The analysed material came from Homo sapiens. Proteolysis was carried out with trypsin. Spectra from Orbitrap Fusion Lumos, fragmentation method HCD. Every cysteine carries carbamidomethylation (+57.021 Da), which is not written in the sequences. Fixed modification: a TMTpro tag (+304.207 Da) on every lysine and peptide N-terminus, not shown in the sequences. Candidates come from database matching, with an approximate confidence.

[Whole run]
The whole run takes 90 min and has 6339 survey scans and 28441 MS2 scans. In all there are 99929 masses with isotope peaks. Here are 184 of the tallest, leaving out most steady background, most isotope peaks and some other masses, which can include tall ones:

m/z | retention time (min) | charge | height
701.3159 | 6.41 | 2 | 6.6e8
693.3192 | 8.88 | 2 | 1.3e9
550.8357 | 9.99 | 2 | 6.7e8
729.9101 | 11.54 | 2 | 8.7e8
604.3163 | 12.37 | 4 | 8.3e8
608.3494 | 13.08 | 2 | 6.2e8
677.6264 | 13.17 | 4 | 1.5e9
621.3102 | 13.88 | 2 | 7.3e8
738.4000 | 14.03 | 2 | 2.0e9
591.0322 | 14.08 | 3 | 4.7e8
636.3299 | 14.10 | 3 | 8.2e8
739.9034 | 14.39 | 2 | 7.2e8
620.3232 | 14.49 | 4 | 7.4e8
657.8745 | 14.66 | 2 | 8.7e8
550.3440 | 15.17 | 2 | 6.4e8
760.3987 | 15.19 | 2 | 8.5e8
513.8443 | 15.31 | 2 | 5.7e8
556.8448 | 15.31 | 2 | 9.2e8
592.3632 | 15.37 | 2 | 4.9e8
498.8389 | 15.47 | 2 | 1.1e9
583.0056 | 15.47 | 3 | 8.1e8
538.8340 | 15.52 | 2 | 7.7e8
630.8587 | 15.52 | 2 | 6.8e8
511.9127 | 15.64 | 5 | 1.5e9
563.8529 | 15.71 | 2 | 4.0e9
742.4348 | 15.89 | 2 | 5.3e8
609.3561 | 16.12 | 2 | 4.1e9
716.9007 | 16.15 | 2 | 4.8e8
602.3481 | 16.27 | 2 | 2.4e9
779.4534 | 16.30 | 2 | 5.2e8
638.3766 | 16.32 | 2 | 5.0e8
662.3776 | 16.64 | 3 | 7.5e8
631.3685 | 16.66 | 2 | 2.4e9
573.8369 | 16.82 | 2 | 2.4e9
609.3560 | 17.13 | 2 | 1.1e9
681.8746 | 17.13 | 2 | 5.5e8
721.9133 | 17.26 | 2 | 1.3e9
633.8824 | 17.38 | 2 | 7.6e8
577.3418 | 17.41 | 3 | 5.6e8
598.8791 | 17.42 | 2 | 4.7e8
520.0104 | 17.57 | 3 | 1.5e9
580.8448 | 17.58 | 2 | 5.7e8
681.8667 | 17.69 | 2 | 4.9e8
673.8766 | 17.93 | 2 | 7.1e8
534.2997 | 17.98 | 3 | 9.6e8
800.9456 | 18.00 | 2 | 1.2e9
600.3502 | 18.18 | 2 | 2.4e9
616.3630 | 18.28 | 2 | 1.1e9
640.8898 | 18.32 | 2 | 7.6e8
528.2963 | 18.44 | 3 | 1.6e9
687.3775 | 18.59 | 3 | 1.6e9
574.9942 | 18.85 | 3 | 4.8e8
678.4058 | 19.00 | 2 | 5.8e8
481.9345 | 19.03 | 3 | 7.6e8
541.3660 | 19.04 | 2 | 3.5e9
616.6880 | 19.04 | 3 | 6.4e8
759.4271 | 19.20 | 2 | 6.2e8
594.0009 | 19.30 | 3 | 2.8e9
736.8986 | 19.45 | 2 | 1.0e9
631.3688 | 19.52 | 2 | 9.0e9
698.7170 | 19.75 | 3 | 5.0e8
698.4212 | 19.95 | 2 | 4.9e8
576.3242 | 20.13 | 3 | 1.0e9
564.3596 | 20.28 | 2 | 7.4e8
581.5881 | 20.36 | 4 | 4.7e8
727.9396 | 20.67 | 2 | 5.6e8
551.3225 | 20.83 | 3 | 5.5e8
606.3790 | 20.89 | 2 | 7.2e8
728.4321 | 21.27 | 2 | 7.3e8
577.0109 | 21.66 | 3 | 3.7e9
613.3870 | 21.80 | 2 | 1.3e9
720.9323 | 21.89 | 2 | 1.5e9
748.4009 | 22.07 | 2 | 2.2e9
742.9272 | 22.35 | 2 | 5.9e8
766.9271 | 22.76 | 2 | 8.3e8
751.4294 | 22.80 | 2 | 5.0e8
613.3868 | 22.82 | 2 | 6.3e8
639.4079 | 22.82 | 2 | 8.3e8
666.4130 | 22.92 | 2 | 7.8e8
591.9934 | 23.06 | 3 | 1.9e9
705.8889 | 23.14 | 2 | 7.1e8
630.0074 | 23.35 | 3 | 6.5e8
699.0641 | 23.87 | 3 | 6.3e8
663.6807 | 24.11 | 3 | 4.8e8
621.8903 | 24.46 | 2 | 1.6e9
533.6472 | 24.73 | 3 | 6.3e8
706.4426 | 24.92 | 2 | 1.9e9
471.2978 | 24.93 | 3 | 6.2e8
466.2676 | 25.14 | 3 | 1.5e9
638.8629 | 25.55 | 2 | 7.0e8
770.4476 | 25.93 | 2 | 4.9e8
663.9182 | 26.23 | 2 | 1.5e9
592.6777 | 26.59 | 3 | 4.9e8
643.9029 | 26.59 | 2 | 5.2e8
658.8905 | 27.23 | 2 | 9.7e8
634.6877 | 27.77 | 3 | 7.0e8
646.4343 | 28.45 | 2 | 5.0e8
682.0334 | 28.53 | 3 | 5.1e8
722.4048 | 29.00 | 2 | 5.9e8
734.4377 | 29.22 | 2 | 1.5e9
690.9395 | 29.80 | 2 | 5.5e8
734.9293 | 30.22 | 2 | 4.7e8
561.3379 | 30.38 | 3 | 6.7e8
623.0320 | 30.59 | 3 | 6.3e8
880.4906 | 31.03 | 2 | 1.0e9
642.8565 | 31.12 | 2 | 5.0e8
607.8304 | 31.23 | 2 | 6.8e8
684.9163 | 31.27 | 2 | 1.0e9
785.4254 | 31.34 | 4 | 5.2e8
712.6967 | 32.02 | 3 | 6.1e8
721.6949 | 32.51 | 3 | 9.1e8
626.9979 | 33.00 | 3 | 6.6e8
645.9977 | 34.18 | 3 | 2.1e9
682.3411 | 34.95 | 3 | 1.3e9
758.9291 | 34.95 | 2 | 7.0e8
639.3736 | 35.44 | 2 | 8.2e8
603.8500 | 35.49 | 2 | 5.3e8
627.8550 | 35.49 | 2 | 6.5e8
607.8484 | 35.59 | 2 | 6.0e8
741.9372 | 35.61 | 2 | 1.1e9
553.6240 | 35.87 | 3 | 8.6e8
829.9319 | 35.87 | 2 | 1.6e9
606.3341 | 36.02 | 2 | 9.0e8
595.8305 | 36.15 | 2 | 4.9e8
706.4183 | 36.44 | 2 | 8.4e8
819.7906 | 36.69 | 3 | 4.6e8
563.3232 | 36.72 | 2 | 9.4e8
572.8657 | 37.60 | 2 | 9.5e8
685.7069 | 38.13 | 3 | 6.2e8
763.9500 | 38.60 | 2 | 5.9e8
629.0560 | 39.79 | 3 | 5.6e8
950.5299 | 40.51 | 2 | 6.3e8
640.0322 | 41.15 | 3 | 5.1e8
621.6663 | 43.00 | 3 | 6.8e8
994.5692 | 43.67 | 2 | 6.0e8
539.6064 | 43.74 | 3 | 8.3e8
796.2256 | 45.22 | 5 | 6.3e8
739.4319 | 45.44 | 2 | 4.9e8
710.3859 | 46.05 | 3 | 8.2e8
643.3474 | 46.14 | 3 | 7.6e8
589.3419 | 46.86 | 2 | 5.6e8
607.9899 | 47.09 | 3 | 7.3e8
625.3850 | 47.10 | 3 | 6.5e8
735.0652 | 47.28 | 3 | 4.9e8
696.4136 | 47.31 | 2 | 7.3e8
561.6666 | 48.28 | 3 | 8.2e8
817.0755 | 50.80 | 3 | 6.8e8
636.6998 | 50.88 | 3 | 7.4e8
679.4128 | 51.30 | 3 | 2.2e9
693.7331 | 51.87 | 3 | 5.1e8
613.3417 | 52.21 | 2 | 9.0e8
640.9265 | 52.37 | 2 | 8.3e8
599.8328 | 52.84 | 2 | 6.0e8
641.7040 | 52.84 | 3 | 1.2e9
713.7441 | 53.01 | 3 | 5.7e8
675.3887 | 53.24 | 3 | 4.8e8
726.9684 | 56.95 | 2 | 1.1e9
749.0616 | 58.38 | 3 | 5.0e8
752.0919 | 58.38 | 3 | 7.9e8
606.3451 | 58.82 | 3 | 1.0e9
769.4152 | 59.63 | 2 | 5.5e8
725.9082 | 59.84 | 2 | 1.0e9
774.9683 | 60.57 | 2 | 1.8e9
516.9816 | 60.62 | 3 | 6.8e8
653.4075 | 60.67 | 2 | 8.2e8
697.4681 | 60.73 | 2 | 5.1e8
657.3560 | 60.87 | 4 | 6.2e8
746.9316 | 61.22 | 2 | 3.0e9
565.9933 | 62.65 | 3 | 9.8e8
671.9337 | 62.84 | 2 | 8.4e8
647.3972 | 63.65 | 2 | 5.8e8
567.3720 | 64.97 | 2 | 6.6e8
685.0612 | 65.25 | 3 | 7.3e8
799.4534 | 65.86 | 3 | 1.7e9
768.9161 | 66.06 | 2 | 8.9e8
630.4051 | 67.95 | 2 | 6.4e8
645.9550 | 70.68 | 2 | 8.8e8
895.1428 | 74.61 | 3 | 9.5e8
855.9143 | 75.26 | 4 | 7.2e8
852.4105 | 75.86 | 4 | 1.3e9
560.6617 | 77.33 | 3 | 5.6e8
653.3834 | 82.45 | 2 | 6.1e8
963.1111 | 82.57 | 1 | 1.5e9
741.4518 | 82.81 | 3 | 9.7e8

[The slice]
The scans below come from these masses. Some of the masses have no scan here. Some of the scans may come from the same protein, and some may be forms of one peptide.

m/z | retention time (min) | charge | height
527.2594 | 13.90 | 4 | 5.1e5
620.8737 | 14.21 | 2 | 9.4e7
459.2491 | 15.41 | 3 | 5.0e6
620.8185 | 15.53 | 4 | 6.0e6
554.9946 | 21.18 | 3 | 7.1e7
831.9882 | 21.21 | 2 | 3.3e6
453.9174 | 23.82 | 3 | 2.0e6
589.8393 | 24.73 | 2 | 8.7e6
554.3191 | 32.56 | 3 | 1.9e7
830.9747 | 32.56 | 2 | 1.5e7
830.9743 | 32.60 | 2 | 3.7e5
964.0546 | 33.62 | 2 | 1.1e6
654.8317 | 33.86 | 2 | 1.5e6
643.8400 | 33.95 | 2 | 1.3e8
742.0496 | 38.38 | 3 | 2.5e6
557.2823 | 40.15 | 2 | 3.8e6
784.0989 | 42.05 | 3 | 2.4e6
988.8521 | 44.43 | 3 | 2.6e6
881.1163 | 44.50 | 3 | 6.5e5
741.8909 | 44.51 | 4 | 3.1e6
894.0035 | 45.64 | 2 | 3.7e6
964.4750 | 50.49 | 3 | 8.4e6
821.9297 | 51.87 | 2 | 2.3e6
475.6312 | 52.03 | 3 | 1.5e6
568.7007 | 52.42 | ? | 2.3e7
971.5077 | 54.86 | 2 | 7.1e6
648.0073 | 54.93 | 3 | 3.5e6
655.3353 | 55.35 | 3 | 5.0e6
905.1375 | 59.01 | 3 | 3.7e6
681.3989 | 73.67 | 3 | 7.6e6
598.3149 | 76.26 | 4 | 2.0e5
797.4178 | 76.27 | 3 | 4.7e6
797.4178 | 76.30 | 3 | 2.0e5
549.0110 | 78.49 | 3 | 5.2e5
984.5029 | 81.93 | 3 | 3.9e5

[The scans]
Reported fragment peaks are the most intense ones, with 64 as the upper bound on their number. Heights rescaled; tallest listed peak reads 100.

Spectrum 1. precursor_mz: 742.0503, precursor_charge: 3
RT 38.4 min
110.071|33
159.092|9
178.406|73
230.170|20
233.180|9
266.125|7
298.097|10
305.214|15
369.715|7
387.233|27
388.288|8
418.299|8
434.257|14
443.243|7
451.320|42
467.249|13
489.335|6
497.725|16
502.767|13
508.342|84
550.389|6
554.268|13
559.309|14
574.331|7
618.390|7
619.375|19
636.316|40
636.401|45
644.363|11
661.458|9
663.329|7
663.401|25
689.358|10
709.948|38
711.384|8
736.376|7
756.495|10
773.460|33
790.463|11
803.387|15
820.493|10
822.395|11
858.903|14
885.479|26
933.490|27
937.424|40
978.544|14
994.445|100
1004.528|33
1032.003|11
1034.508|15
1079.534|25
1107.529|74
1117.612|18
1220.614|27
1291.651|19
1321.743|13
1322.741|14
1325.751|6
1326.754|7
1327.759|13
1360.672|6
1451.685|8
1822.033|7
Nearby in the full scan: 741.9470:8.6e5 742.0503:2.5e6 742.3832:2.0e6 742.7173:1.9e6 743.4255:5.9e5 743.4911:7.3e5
Ranking: {"ESDWDGIIACHQGK": 0.99}
Peaks accounted for: 110.071 Imm-H, 159.092 Imm-W, 266.125 internal HQ, 298.097 internal CH, 305.214 intact tag, 387.233 y4(2+), 434.257 b1, 451.320 y1, 467.249 y5(2+), 502.767 y6(2+), 508.342 y2, 559.309 y7(2+), 618.390 y3-H2O, 619.375 y3-NH3, 636.316 b3, 636.401 y3, 644.363 y9(2+), 736.376 parent-NH3(3+), 773.460 y4, 822.395 b4, 858.903 b12(2+), 933.490 y5, 937.424 b5, 994.445 b6, 1004.528 y6, 1079.534 a7, 1107.529 b7, 1117.612 y7, 1220.614 b8, 1291.651 b9, 1451.685 b10

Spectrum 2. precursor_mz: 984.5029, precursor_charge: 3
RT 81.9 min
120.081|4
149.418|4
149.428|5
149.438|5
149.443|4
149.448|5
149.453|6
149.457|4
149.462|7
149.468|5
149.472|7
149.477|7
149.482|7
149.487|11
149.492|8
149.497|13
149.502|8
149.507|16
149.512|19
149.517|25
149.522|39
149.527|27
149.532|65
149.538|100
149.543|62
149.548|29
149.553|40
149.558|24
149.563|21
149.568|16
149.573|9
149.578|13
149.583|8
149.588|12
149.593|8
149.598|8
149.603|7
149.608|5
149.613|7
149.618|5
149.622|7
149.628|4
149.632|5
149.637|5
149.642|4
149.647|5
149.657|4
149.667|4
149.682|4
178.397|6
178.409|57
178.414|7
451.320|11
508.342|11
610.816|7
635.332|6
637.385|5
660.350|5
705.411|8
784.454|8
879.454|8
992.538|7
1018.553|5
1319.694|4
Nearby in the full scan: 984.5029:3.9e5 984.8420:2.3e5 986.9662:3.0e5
Ranking: {"ENSPFLNNVEVEQESFFEGK": 0.90}
Peaks accounted for: 120.081 Imm-F, 451.320 y1, 508.342 y2, 635.332 b3, 637.385 y3, 784.454 y4, 879.454 b5, 992.538 b6, 1018.553 y6, 1319.694 b9

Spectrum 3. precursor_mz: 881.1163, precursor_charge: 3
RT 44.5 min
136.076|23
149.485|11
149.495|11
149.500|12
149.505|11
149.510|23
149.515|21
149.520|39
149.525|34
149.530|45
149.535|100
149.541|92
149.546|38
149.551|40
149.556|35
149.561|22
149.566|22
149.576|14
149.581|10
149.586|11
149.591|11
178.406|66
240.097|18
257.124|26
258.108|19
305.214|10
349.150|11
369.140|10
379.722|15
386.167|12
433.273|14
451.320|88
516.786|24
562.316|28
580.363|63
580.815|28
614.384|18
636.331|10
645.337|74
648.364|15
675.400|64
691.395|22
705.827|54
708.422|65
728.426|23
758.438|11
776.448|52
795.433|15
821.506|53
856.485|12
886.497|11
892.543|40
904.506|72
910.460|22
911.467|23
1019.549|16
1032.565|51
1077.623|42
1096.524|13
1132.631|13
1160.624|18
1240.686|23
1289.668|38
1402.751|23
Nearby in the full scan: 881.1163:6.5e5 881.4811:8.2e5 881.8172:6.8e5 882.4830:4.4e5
Ranking: {"GQGTFDGEENAVLYQNYK": 0.90}
Peaks accounted for: 136.076 Imm-Y, 305.214 intact tag, 451.320 y1, 614.384 y2, 648.364 b4, 728.426 y3, 795.433 b5, 856.485 y4, 910.460 b6, 911.467 b6 M+1, 1019.549 y5, 1096.524 b8, 1132.631 y6
Probably mixed in: QELTQQQELYGQALQEK, charge 3, m/z 881.48; its peaks: 562.316 b2, 580.363 y2, 675.400 b3, 708.422 y3, 776.448 b4, 821.506 y4, 892.543 y5, 904.506 b5, 1032.565 b6, 1077.623 y7, 1160.624 b7, 1240.686 y8, 1289.668 b8, 1402.751 b9

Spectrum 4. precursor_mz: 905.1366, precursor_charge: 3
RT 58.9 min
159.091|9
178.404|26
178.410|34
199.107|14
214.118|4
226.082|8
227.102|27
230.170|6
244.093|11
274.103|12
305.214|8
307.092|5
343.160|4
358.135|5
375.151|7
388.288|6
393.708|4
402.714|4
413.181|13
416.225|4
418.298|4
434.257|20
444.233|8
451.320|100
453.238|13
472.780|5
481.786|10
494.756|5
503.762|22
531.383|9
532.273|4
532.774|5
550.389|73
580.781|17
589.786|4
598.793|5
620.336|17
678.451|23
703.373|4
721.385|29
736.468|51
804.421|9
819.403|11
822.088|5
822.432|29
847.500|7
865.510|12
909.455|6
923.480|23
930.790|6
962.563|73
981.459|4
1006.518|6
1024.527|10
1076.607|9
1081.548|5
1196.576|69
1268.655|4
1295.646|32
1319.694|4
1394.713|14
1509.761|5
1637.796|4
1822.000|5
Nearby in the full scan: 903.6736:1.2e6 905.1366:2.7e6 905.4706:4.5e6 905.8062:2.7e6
Ranking: {"EWTTTTGDVVNENPEWVK": 0.99}
Peaks accounted for: 159.091 Imm-W, 199.107 internal PE-CO, 214.118 internal VN, 226.082 internal NE-H2O, 227.102 internal PE, 244.093 internal NE, 274.103 internal TGD, 305.214 intact tag, 343.160 internal VNE, 358.135 internal NEN, 375.151 internal TTGD, 413.181 internal PEW, 434.257 b1, 451.320 y1, 472.780 y5-H2O(2+), 481.786 y5(2+), 550.389 y2, 620.336 b2, 703.373 b3-H2O, 721.385 b3, 736.468 y3, 804.421 b4-H2O, 822.432 b4, 847.500 y4-H2O, 865.510 y4, 923.480 b5, 962.563 y5, 1006.518 b6-H2O, 1024.527 b6, 1076.607 y6, 1081.548 b7, 1196.576 b8, 1295.646 b9, 1319.694 y8, 1394.713 b10, 1637.796 b12

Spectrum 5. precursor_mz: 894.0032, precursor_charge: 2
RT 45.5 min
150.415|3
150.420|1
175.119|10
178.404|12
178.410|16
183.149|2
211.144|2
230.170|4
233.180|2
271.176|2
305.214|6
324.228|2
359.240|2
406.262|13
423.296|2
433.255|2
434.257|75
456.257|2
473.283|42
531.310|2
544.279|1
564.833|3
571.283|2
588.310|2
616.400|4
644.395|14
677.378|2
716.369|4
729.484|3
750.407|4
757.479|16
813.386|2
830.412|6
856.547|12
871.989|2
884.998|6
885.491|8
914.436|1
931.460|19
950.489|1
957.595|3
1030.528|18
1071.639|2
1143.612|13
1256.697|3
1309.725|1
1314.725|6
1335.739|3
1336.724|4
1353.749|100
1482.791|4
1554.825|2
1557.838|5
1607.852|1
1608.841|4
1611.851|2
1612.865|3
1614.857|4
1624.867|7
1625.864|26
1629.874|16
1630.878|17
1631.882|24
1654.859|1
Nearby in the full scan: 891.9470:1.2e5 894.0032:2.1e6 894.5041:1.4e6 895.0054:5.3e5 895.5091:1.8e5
Ranking: {"EPLLVTNGADNALR": 0.99}
Peaks accounted for: 175.119 y1, 183.149 internal PL-CO, 211.144 internal PL, 271.176 y2-NH3, 305.214 intact tag, 324.228 internal PLL, 359.240 y3, 406.262 a1, 423.296 internal PLLV, 434.257 b1, 456.257 y4-NH3, 473.283 y4, 531.310 b2, 571.283 y5-NH3, 588.310 y5, 616.400 a3, 644.395 b3, 677.378 y13(2+), 716.369 y7, 729.484 a4, 757.479 b4, 813.386 y8-NH3, 830.412 y8, 856.547 b5, 884.998 parent-H2O(2+), 885.491 parent-NH3(2+), 914.436 y9-NH3, 931.460 y9, 957.595 b6, 1030.528 y10, 1071.639 b7, 1143.612 y11, 1256.697 y12, 1314.725 b10, 1335.739 y13-H2O, 1336.724 y13-NH3, 1353.749 y13

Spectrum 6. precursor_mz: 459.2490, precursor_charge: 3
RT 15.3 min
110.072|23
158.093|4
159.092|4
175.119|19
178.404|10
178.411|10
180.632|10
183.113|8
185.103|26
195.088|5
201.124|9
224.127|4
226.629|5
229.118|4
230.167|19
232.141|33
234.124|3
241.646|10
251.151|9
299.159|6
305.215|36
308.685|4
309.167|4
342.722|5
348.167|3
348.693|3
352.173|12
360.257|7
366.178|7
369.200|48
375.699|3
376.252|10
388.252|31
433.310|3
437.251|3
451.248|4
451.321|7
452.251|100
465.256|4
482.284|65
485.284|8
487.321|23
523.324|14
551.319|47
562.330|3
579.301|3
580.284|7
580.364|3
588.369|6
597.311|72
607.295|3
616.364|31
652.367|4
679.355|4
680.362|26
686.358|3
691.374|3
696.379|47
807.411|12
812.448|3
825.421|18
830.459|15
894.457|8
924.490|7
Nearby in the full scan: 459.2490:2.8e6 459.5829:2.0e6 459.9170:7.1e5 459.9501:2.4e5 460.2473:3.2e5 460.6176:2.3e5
Ranking: {"M[Oxidation]VEVDLHGR": 0.99}
Peaks accounted for: 110.072 Imm-H, 158.093 y1-NH3, 175.119 y1, 185.103 y3(2+), 195.088 internal HG, 201.124 internal VE-CO, 229.118 internal VE, 232.141 y2, 241.646 y4(2+), 251.151 internal LH, 299.159 y5(2+), 305.215 intact tag, 348.693 y6(2+), 352.173 y3-NH3, 366.178 internal DLH, 369.200 y3, 452.251 b1, 465.256 y4-NH3, 482.284 y4, 487.321 b2-CH4SO, 523.324 a2, 551.319 b2, 579.301 y5-H2O, 580.284 y5-NH3, 597.311 y5, 616.364 b3-CH4SO, 652.367 a3, 679.355 y6-NH3, 680.362 b3, 696.379 y6, 807.411 y7-H2O, 825.421 y7, 830.459 b5-CH4SO, 894.457 b5, 924.490 y8

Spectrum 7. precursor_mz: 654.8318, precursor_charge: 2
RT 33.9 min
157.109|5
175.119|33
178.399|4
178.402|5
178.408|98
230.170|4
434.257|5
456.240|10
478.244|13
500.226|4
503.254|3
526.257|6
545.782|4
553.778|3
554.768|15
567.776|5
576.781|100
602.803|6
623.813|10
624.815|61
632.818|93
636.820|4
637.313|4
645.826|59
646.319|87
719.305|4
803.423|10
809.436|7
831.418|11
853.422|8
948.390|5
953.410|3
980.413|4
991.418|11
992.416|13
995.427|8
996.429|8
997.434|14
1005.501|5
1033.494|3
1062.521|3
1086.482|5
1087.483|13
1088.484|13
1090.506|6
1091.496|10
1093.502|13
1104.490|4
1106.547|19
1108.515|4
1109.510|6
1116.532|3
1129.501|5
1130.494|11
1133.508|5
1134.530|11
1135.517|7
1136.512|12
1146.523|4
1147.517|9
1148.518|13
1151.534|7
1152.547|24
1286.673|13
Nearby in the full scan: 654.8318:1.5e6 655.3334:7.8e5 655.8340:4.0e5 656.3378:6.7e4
Ranking: {"EVFEMATR with a sodium ion in place of a proton (+21.982 Da) (unlocalised)": 0.40}
Peaks accounted for: 157.109 y1-H2O, 175.119 y1, 434.257 b1, 478.244 y4, 645.826 parent-H2O(2+), 646.319 parent-NH3(2+), 803.423 a4, 831.418 b4, 1005.501 a6, 1033.494 b6, 1116.532 b7-H2O

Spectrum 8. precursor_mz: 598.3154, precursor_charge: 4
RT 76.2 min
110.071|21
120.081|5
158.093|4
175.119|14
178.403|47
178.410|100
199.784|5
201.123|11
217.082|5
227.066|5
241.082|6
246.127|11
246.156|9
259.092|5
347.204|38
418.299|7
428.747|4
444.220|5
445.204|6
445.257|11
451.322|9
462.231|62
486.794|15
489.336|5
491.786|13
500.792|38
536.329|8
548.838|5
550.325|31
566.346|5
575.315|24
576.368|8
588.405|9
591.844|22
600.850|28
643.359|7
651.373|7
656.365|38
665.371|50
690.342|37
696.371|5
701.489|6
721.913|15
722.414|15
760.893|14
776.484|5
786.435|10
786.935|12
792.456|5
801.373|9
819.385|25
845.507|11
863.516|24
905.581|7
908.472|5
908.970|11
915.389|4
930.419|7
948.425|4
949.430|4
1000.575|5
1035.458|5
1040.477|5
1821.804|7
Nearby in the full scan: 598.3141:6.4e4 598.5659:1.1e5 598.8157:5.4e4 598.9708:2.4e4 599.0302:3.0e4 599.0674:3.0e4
Ranking: {"LASLSSHVTELEEDLDTAR": 0.99}
Peaks accounted for: 110.071 Imm-H, 158.093 y1-NH3, 175.119 y1, 201.123 internal SL, 217.082 internal DT, 241.082 internal EE-H2O, 246.156 y2, 259.092 internal EE, 347.204 y3, 418.299 b1, 444.220 y4-H2O, 445.204 y4-NH3, 462.231 y4, 489.336 b2, 491.786 b7-H2O(2+), 500.792 b7(2+), 550.325 b8(2+), 575.315 y5, 576.368 b3, 591.844 b9-H2O(2+), 600.850 b9(2+), 656.365 b10-H2O(2+), 665.371 b10(2+), 690.342 y6, 721.913 b11(2+), 722.414 b11(2+) M+1, 776.484 b5, 786.435 b12(2+), 786.935 b12(2+) M+1, 801.373 y7-H2O, 819.385 y7, 845.507 b6-H2O, 863.516 b6, 908.472 b14(2+), 908.970 b14(2+) M+1, 930.419 y8-H2O, 948.425 y8, 949.430 y8 M+1, 1000.575 b7

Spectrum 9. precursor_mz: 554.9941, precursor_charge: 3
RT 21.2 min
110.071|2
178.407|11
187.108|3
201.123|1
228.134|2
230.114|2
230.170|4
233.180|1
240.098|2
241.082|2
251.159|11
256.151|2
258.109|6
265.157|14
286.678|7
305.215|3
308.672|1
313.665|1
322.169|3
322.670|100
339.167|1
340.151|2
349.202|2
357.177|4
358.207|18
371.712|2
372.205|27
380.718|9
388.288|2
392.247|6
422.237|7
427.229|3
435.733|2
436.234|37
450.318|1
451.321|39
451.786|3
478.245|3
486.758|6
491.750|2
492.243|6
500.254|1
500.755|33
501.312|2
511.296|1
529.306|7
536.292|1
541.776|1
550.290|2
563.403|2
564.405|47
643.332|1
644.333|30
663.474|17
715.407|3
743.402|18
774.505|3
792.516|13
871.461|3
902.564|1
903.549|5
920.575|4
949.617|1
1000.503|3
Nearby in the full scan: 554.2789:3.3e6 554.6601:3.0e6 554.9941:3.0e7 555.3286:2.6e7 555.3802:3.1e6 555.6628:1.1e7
Ranking: {"SHDVQEVLK": 0.99}
Peaks accounted for: 110.071 Imm-H, 228.134 internal VQ, 230.114 internal QE-CO, 240.098 internal QE-H2O, 256.151 b2-H2O(2+), 258.109 internal QE, 265.157 b2(2+), 305.215 intact tag, 313.665 b3-H2O(2+), 322.670 b3(2+), 339.167 internal VQE-H2O, 357.177 internal VQE, 372.205 b4(2+), 392.247 b1, 427.229 b5-H2O(2+), 436.234 b5(2+), 451.321 y1, 451.786 y5-H2O(2+), 491.750 b6-H2O(2+), 492.243 b6-NH3(2+), 500.755 b6(2+), 501.312 a2, 511.296 b2-H2O, 529.306 b2, 541.776 b7-NH3(2+), 550.290 b7(2+), 564.405 y2, 644.333 b3, 663.474 y3, 715.407 a4, 743.402 b4, 774.505 y4-H2O, 792.516 y4, 871.461 b5, 902.564 y5-H2O, 903.549 y5-NH3, 920.575 y5, 1000.503 b6

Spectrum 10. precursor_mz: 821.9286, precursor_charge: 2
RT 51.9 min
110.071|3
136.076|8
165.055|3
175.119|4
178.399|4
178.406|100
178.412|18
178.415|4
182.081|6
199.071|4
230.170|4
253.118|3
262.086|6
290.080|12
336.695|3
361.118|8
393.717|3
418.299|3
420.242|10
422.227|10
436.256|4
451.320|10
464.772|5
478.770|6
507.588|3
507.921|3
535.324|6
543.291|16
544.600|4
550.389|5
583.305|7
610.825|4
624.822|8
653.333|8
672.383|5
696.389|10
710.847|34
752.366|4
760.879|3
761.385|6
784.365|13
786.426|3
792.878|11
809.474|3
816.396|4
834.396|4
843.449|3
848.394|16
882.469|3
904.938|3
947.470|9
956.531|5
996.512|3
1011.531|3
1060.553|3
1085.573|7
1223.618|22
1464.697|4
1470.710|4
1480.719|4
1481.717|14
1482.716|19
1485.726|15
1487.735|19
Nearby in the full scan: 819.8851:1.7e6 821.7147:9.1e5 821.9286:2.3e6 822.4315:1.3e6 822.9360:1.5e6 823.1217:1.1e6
Ranking: {"DYIWNTLNSGR": 0.99}
Peaks accounted for: 136.076 Imm-Y, 175.119 y1, 420.242 b1, 583.305 b2, 696.389 b3, 761.385 y7, 882.469 b4, 947.470 y8, 996.512 b5, 1060.553 y9, 1223.618 y10

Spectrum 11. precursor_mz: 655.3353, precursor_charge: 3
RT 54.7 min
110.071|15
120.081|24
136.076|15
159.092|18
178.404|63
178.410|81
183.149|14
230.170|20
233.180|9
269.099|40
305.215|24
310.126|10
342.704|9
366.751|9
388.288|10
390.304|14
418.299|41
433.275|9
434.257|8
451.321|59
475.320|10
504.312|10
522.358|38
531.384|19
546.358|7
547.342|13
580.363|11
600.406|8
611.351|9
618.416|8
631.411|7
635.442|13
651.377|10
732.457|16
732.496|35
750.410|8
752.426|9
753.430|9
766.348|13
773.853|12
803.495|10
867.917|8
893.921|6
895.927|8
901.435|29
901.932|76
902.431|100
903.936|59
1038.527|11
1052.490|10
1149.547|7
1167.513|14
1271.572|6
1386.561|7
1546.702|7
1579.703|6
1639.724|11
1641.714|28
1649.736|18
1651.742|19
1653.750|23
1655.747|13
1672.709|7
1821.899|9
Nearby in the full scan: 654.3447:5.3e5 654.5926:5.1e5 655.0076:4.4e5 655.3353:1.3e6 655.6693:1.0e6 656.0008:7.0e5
Ranking: {"IGAFGYMECSAK, carrying a sodium ion in place of a proton (+21.982 Da) at an undetermined site": 0.90}
Peaks accounted for: 120.081 Imm-F, 136.076 Imm-Y, 305.215 intact tag, 390.304 a1, 418.299 b1, 451.321 y1, 475.320 b2, 522.358 y2, 546.358 b3, 773.853 y11(2+), 902.431 y5-H2O, 1271.572 y8, 1546.702 y11

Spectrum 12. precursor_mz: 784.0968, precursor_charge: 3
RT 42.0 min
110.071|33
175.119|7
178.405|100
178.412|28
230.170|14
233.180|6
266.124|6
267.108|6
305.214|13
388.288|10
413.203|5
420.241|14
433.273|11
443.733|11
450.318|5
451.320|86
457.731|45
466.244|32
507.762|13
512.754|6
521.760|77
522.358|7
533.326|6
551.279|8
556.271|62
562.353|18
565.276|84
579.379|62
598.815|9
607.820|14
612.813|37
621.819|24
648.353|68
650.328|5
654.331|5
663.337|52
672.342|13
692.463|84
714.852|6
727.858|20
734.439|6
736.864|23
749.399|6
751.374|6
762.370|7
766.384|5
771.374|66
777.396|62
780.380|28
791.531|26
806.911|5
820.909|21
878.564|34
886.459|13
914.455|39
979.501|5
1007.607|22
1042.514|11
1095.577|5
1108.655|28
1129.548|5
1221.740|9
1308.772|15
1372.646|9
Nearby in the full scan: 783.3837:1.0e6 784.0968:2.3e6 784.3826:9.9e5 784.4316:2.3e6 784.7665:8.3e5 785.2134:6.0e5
Ranking: {"DIDEHQSLTESVLQK": 0.99}
Peaks accounted for: 110.071 Imm-H, 266.124 internal HQ, 267.108 internal EH, 305.214 intact tag, 420.241 b1, 451.320 y1, 457.731 b5(2+), 466.244 internal HQSL, 512.754 b6-H2O(2+), 521.760 b6(2+), 533.326 b2, 556.271 b7-H2O(2+), 562.353 y2-NH3, 565.276 b7(2+), 579.379 y2, 612.813 b8-H2O(2+), 621.819 b8(2+), 648.353 b3, 663.337 b9-H2O(2+), 672.342 b9(2+), 692.463 y3, 727.858 b10-H2O(2+), 736.864 b10(2+), 749.399 a4, 771.374 b11-H2O(2+), 777.396 b4, 780.380 b11(2+), 791.531 y4, 820.909 b12-H2O(2+), 878.564 y5, 886.459 b13(2+), 914.455 b5, 1007.607 y6, 1042.514 b6, 1108.655 y7, 1129.548 b7, 1221.740 y8, 1308.772 y9

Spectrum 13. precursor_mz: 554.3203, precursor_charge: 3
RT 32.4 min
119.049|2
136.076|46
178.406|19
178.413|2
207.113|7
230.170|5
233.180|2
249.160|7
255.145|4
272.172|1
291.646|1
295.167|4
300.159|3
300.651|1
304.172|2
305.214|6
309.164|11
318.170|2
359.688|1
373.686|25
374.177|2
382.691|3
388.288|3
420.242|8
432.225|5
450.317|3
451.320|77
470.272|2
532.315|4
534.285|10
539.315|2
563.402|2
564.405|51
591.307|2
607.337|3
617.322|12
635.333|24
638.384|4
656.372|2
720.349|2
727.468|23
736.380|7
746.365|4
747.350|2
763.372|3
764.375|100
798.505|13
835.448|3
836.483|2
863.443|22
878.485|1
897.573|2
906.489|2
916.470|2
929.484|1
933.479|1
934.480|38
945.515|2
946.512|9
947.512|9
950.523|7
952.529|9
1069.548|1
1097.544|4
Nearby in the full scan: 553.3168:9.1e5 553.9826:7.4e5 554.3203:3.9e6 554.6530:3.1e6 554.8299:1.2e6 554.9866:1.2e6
Ranking: {"DNTEVAYLK": 0.99}
Peaks accounted for: 136.076 Imm-Y, 305.214 intact tag, 420.242 b1, 451.320 y1, 534.285 b2, 564.405 y2, 607.337 a3, 617.322 b3-H2O, 635.333 b3, 727.468 y3, 736.380 a4, 746.365 b4-H2O, 747.350 b4-NH3, 764.375 b4, 798.505 y4, 835.448 a5, 863.443 b5, 897.573 y5, 906.489 a6, 916.470 b6-H2O, 934.480 b6, 1069.548 a7, 1097.544 b7

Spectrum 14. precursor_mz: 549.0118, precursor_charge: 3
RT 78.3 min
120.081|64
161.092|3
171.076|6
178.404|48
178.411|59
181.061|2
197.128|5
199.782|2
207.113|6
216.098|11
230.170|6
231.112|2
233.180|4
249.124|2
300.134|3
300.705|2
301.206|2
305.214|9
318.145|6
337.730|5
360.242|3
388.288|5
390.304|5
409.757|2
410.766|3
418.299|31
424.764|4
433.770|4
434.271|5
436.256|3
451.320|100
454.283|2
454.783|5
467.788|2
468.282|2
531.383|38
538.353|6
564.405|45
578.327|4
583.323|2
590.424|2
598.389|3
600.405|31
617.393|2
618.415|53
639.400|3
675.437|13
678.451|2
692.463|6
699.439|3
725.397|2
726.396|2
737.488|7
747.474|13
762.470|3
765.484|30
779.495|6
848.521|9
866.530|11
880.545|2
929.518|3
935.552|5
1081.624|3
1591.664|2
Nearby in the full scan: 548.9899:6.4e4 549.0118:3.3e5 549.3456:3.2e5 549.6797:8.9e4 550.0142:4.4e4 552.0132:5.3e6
Ranking: {"LLSFTSQLK": 0.99}
Peaks accounted for: 120.081 Imm-F, 216.098 internal SQ, 231.112 internal FT-H2O, 249.124 internal FT, 305.214 intact tag, 390.304 a1, 418.299 b1, 451.320 y1, 531.383 b2, 564.405 y2, 590.424 a3, 600.405 b3-H2O, 618.415 b3, 675.437 y3-NH3, 692.463 y3, 737.488 a4, 747.474 b4-H2O, 762.470 y4-NH3, 765.484 b4, 779.495 y4, 848.521 b5-H2O, 866.530 b5, 880.545 y5, 935.552 b6-H2O, 1081.624 b7

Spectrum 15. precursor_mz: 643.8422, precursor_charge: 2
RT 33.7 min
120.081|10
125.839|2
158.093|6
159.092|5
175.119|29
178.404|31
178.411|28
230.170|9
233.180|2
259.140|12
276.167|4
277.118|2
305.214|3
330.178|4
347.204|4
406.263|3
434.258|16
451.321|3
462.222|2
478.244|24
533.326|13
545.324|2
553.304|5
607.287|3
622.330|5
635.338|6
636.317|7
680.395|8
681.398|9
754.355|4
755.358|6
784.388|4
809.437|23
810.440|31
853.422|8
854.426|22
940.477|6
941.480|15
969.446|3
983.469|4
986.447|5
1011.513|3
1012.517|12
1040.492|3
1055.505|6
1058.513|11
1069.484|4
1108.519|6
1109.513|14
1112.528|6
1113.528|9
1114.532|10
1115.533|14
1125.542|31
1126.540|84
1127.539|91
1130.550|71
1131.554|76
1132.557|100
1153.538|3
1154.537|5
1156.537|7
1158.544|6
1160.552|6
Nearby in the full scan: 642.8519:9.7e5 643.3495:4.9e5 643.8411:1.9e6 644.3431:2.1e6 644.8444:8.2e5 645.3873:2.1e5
Ranking: {"EVFEMATR": 0.99}
Peaks accounted for: 120.081 Imm-F, 158.093 y1-NH3, 175.119 y1, 259.140 y2-NH3, 276.167 y2, 305.214 intact tag, 330.178 y3-NH3, 347.204 y3, 406.263 a1, 434.258 b1, 478.244 y4, 533.326 b2, 607.287 y5, 680.395 b3, 754.355 y6, 809.437 b4, 853.422 y7, 940.477 b5, 1011.513 b6

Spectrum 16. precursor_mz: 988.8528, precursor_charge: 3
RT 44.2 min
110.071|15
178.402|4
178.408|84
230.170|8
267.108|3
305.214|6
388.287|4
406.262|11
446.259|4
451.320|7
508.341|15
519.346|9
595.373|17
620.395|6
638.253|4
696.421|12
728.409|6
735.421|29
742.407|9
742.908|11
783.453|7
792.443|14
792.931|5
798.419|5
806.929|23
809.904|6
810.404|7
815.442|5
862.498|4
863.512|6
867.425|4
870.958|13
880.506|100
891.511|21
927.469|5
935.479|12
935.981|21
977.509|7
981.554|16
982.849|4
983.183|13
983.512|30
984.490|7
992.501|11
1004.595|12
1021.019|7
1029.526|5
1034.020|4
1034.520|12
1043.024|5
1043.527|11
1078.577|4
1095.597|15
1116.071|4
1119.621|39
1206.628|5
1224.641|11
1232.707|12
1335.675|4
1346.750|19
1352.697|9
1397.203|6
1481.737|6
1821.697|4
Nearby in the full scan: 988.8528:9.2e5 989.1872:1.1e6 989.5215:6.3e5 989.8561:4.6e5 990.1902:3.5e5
Ranking: {"TLTDGVLDINHEQENTPSTSGK": 0.99}
Peaks accounted for: 110.071 Imm-H, 267.108 internal HE, 305.214 intact tag, 406.262 b1, 451.320 y1, 508.341 y2, 519.346 b2, 595.373 y3, 620.395 b3, 696.421 y4, 735.421 b4, 742.407 b11(2+), 742.908 b11(2+) M+1, 783.453 y5, 792.443 b5, 798.419 b12-NH3(2+), 806.929 b12(2+), 809.904 y12(2+), 810.404 y12(2+) M+1, 862.498 y6-H2O, 863.512 a6, 870.958 b13(2+), 880.506 y6, 891.511 b6, 935.479 b14(2+), 935.981 b14(2+) M+1, 981.554 y7, 982.849 parent-H2O(3+), 983.183 parent-NH3(3+), 983.512 parent-NH3(3+) M+1, 992.501 b15(2+), 1004.595 b7, 1034.020 b16-H2O(2+), 1034.520 b16-NH3(2+), 1043.024 b16(2+), 1043.527 b16(2+) M+1, 1078.577 y8-NH3, 1095.597 y8, 1119.621 b8, 1206.628 y9-H2O, 1224.641 y9, 1232.707 b9, 1335.675 y10-NH3, 1346.750 b10, 1352.697 y10, 1481.737 y11

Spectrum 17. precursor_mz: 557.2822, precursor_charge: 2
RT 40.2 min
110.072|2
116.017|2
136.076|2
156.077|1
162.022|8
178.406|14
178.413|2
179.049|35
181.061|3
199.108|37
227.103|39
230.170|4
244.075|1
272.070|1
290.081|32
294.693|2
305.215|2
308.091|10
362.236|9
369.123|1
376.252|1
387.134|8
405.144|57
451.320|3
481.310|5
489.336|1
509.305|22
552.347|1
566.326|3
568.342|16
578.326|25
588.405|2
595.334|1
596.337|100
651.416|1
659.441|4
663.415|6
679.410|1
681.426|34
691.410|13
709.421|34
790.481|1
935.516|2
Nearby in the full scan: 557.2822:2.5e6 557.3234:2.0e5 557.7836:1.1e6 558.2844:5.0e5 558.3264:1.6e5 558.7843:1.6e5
Ranking: {"GFSIPEC": 0.99}
Peaks accounted for: 179.049 y1, 199.108 internal PE-CO, 227.103 internal PE, 290.081 y2-H2O, 305.215 intact tag, 308.091 y2, 362.236 b1, 387.134 y3-H2O, 405.144 y3, 481.310 a2, 509.305 b2, 568.342 a3, 578.326 b3-H2O, 596.337 b3, 681.426 a4, 691.410 b4-H2O, 709.421 b4, 935.516 b6

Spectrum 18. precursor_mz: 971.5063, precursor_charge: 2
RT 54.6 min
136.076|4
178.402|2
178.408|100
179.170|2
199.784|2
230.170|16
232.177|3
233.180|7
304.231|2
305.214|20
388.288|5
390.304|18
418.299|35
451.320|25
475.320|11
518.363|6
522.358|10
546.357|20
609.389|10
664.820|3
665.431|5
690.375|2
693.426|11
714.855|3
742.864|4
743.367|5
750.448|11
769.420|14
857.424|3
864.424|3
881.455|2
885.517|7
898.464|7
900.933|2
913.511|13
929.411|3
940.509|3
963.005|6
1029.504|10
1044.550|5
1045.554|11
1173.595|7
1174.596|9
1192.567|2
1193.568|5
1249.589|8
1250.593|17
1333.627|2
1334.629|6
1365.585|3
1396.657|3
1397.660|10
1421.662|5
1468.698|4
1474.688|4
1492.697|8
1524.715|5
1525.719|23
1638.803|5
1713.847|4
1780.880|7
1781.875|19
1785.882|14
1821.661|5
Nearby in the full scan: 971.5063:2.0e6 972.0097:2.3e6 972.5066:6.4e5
Relative to scan 11, the neutral mass is about 21.99 Da lighter. Recurring here: that scan's b1, b2, b3, y1 and y2. Shifted by that mass: scan 11's y8 to 1249.589, y11 to 1524.715.
Ranking: {"IGAFGYMECSAK": 0.99}
Peaks accounted for: 136.076 Imm-Y, 305.214 intact tag, 390.304 a1, 418.299 b1, 451.320 y1, 475.320 b2, 518.363 a3, 522.358 y2, 546.357 b3, 609.389 y3, 665.431 a4, 693.426 b4, 750.448 b5, 769.420 y4, 885.517 a6, 898.464 y5, 913.511 b6, 1029.504 y6, 1044.550 b7, 1173.595 b8, 1174.596 b8 M+1, 1192.567 y7, 1249.589 y8, 1333.627 b9, 1396.657 y9, 1524.715 y11

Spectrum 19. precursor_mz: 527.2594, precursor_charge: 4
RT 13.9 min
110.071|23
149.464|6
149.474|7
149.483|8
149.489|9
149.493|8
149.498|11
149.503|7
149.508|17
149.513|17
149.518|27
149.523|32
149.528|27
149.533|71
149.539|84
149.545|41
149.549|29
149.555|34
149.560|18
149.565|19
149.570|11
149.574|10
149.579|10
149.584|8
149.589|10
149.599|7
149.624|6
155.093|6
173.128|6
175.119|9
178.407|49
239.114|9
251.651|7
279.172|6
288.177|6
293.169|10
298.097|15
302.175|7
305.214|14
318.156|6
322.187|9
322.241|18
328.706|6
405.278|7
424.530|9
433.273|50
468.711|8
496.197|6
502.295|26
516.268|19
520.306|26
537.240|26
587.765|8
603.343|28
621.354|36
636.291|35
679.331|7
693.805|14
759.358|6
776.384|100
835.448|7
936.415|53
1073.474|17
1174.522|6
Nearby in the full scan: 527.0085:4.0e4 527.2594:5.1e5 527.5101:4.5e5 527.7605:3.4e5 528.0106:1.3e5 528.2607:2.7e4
Ranking: {"QSTVDPTHCPYGHFR": 0.99}
Peaks accounted for: 110.071 Imm-H, 175.119 y1, 239.114 internal TH, 298.097 internal HC, 305.214 intact tag, 322.187 y2, 405.278 a1, 424.530 y10(3+), 433.273 b1, 468.711 y7(2+), 496.197 internal PTHC, 502.295 b2-H2O, 516.268 y4, 520.306 b2, 537.240 y8(2+), 587.765 y9(2+), 603.343 b3-H2O, 621.354 b3, 636.291 y10(2+), 679.331 y5, 693.805 y11(2+), 759.358 y6-NH3, 776.384 y6, 835.448 b5, 936.415 y7, 1073.474 y8, 1174.522 y9

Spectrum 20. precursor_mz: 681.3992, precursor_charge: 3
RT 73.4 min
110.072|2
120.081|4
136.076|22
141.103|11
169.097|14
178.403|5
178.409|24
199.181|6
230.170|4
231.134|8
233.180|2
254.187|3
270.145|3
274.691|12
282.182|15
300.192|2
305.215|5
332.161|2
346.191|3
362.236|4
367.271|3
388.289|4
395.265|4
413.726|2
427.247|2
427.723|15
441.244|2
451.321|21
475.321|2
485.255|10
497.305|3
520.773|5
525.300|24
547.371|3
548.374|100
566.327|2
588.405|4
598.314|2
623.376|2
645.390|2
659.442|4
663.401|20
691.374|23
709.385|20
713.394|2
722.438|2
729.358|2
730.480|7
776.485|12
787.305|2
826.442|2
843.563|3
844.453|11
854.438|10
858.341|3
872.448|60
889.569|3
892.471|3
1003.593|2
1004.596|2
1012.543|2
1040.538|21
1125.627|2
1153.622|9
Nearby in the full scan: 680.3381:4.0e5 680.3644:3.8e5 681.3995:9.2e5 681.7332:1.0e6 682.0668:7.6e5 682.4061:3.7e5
Ranking: {"GYPSYPALIIDPK": 0.99}
Peaks accounted for: 136.076 Imm-Y, 141.103 internal PA-CO, 169.097 internal PA, 274.691 y2(2+), 282.182 internal PAL, 305.215 intact tag, 332.161 internal YPA, 362.236 b1, 395.265 internal PALI, 451.321 y1, 497.305 a2, 525.300 b2, 548.374 y2, 623.376 internal PALIID, 645.390 y3-H2O, 663.401 y3, 691.374 b4-H2O, 709.385 b4, 776.485 y4, 844.453 a5, 854.438 b5-H2O, 872.448 b5, 889.569 y5, 1012.543 a7, 1040.538 b7, 1125.627 a8, 1153.622 b8

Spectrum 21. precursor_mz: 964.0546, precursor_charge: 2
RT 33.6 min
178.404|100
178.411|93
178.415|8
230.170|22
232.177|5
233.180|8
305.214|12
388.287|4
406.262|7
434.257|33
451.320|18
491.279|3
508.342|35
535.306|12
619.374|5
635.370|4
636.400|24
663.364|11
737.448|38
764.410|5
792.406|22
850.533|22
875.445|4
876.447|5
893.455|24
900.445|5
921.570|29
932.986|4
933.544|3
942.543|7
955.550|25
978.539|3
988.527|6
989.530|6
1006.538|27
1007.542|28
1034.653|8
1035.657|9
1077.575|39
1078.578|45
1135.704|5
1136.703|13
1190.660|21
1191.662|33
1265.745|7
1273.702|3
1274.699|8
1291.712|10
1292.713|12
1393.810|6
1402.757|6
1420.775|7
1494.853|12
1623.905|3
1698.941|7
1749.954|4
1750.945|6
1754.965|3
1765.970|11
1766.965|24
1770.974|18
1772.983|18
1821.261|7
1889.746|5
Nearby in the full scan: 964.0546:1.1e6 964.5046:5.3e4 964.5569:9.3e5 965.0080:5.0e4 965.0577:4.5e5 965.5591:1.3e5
Ranking: {"ETQETLALTQGK": 0.99}
Peaks accounted for: 305.214 intact tag, 406.262 a1, 434.257 b1, 451.320 y1, 508.342 y2, 535.306 b2, 619.374 y3-NH3, 635.370 a3, 636.400 y3, 663.364 b3, 737.448 y4, 764.410 a4, 792.406 b4, 850.533 y5, 875.445 b5-H2O, 893.455 b5, 921.570 y6, 978.539 a6, 988.527 b6-H2O, 989.530 b6-H2O M+1, 1006.538 b6, 1007.542 b6 M+1, 1034.653 y7, 1035.657 y7 M+1, 1077.575 b7, 1078.578 b7 M+1, 1135.704 y8, 1190.660 b8, 1273.702 b9-H2O, 1291.712 b9, 1292.713 b9 M+1

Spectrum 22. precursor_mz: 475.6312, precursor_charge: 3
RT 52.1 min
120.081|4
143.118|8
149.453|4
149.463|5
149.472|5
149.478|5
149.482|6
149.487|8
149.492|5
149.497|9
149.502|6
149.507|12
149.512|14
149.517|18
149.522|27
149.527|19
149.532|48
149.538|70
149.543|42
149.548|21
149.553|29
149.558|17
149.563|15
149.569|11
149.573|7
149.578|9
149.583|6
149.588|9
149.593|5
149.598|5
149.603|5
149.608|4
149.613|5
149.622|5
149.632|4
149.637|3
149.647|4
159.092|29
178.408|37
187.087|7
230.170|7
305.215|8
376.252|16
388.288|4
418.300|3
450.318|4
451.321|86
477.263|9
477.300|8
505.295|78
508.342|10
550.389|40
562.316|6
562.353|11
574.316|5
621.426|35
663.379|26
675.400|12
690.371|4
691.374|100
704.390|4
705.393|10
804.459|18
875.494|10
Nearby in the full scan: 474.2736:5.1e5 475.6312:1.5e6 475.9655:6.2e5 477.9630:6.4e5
Ranking: {"AEWLAVK": 0.99}
Peaks accounted for: 159.092 Imm-W, 305.215 intact tag, 376.252 b1, 451.321 y1, 477.300 a2, 505.295 b2, 550.389 y2, 621.426 y3, 663.379 a3, 691.374 b3, 804.459 b4, 875.494 b5

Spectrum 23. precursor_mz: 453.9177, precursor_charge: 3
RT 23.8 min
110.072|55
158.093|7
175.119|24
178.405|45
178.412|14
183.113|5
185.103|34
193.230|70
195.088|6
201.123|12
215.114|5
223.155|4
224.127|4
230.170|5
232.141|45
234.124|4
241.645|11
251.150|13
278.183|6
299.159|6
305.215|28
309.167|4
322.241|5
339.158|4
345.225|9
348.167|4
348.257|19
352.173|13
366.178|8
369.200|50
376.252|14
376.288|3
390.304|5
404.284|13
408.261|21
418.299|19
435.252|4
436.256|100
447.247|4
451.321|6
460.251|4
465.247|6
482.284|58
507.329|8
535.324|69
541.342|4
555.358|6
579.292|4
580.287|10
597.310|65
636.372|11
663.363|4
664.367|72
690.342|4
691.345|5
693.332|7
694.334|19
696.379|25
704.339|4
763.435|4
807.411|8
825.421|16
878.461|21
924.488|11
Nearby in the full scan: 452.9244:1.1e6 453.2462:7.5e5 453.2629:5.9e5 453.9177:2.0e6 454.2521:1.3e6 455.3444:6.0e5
Compared with scan 6, this peptide measures about 15.99 Da lighter. Shared peaks include that scan's y3(2+), y4, y4(2+), y5, y5(2+), y6, y7 and y8. Shifted by that mass: that scan's b1 to 436.256, b2 to 535.324, b3 to 664.367, b5 to 878.461.
Ranking: {"MVEVDLHGR": 0.99}
Peaks accounted for: 110.072 Imm-H, 158.093 y1-NH3, 175.119 y1, 185.103 y3(2+), 195.088 internal HG, 215.114 y2-NH3, 223.155 internal LH-CO, 232.141 y2, 241.645 y4(2+), 251.150 internal LH, 299.159 y5(2+), 305.215 intact tag, 352.173 y3-NH3, 366.178 internal DLH, 369.200 y3, 408.261 a1, 436.256 b1, 465.247 internal VDLH, 482.284 y4, 507.329 a2, 535.324 b2, 580.287 y5-NH3, 597.310 y5, 636.372 a3, 664.367 b3, 696.379 y6, 763.435 b4, 807.411 y7-H2O, 825.421 y7, 878.461 b5, 924.488 y8

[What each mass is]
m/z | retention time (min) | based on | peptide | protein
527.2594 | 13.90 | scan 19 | QSTVDPTHCPYGHFR | POMK
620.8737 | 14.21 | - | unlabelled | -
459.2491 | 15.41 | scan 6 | M[Oxidation]VEVDLHGR | BRPF1
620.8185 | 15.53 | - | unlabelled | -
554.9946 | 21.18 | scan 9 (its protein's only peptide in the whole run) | SHDVQEVLK | RBM27 (rests on one peptide)
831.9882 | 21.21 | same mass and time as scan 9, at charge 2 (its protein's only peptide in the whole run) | SHDVQEVLK | RBM27 (rests on one peptide)
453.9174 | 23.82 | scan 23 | MVEVDLHGR | BRPF1
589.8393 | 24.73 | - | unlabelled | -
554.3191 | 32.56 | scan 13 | DNTEVAYLK | IDE
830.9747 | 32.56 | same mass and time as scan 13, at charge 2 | DNTEVAYLK | IDE
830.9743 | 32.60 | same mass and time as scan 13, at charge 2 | DNTEVAYLK | IDE
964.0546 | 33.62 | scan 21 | ETQETLALTQGK | PPFIA1
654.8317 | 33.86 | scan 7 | EVFEMATR plus a sodium ion in place of a proton (+21.982 Da), site not determined (only a guess) | RHOA (or a close relative), if the peptide is right
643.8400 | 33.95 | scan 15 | EVFEMATR | RHOA (or a close relative)
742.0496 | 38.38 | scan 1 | ESDWDGIIACHQGK | WDR36
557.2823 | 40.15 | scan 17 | GFSIPEC | CS
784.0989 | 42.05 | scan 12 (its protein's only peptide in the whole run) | DIDEHQSLTESVLQK | CEP68 (rests on one peptide)
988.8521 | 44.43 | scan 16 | TLTDGVLDINHEQENTPSTSGK | PPFIA1
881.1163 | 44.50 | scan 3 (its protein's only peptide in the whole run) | GQGTFDGEENAVLYQNYK | ARHGEF26 (rests on one peptide)
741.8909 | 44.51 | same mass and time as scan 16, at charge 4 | TLTDGVLDINHEQENTPSTSGK | PPFIA1
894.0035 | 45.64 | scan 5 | EPLLVTNGADNALR | WDR36
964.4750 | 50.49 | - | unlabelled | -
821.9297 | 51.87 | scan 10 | DYIWNTLNSGR | CS
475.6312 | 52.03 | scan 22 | AEWLAVK | CANT1
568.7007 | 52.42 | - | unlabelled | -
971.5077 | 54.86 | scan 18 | IGAFGYMECSAK | RHOA
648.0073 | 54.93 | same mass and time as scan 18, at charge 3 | IGAFGYMECSAK | RHOA
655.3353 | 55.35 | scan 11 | IGAFGYMECSAK + a sodium ion in place of a proton (+21.982 Da) (site open) | RHOA
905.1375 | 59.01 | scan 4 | EWTTTTGDVVNENPEWVK | CANT1
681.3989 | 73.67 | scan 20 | GYPSYPALIIDPK | BRPF1 (or a close relative)
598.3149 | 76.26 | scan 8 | LASLSSHVTELEEDLDTAR | PPFIA1
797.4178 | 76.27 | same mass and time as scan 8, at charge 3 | LASLSSHVTELEEDLDTAR | PPFIA1
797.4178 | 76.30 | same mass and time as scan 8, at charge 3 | LASLSSHVTELEEDLDTAR | PPFIA1
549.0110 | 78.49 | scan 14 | LLSFTSQLK | SLC12A7
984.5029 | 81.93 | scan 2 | ENSPFLNNVEVEQESFFEGK | SLC12A7

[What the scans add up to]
- Scans 1 and 5: 2 peptides of WD repeat-containing protein 36 (WDR36, Q8NI36). These scans cover residues 289-302 and 398-411 of its 895 residues.
- Scans 2 and 14: 2 peptides of Solute carrier family 12 member 7 (SLC12A7, Q9Y666). These scans cover residues 48-67 and 711-719 of its 1083 residues.
- Scans 4 and 22: 2 peptides of Soluble calcium-activated nucleotidase 1 (CANT1, Q8WVQ1). These scans cover residues 214-220 and 232-249 of its 401 residues.
- Scans 6, 20 and 23: 2 peptides of Peregrin (BRPF1, P55201). These scans cover residues 98-106 and 1095-1107 of its 1214 residues. 1 of the peptides could also come from a close relative.
- Scans 8, 16 and 21: 3 peptides of Liprin-alpha-1 (PPFIA1, Q13136). These scans cover residues 56-67, 215-236 and 273-291 of its 1202 residues.
- Scans 10 and 17: 2 peptides of Citrate synthase, mitochondrial (CS, O75390). These scans cover residues 95-101 and 330-340 of its 466 residues.
- Scans 11, 15 and 18: 2 peptides of Transforming protein RhoA (RHOA, P61586). These scans cover residues 151-162 and 169-176 of its 193 residues. 1 of the peptides could also come from a close relative. Scan 7 may belong here too.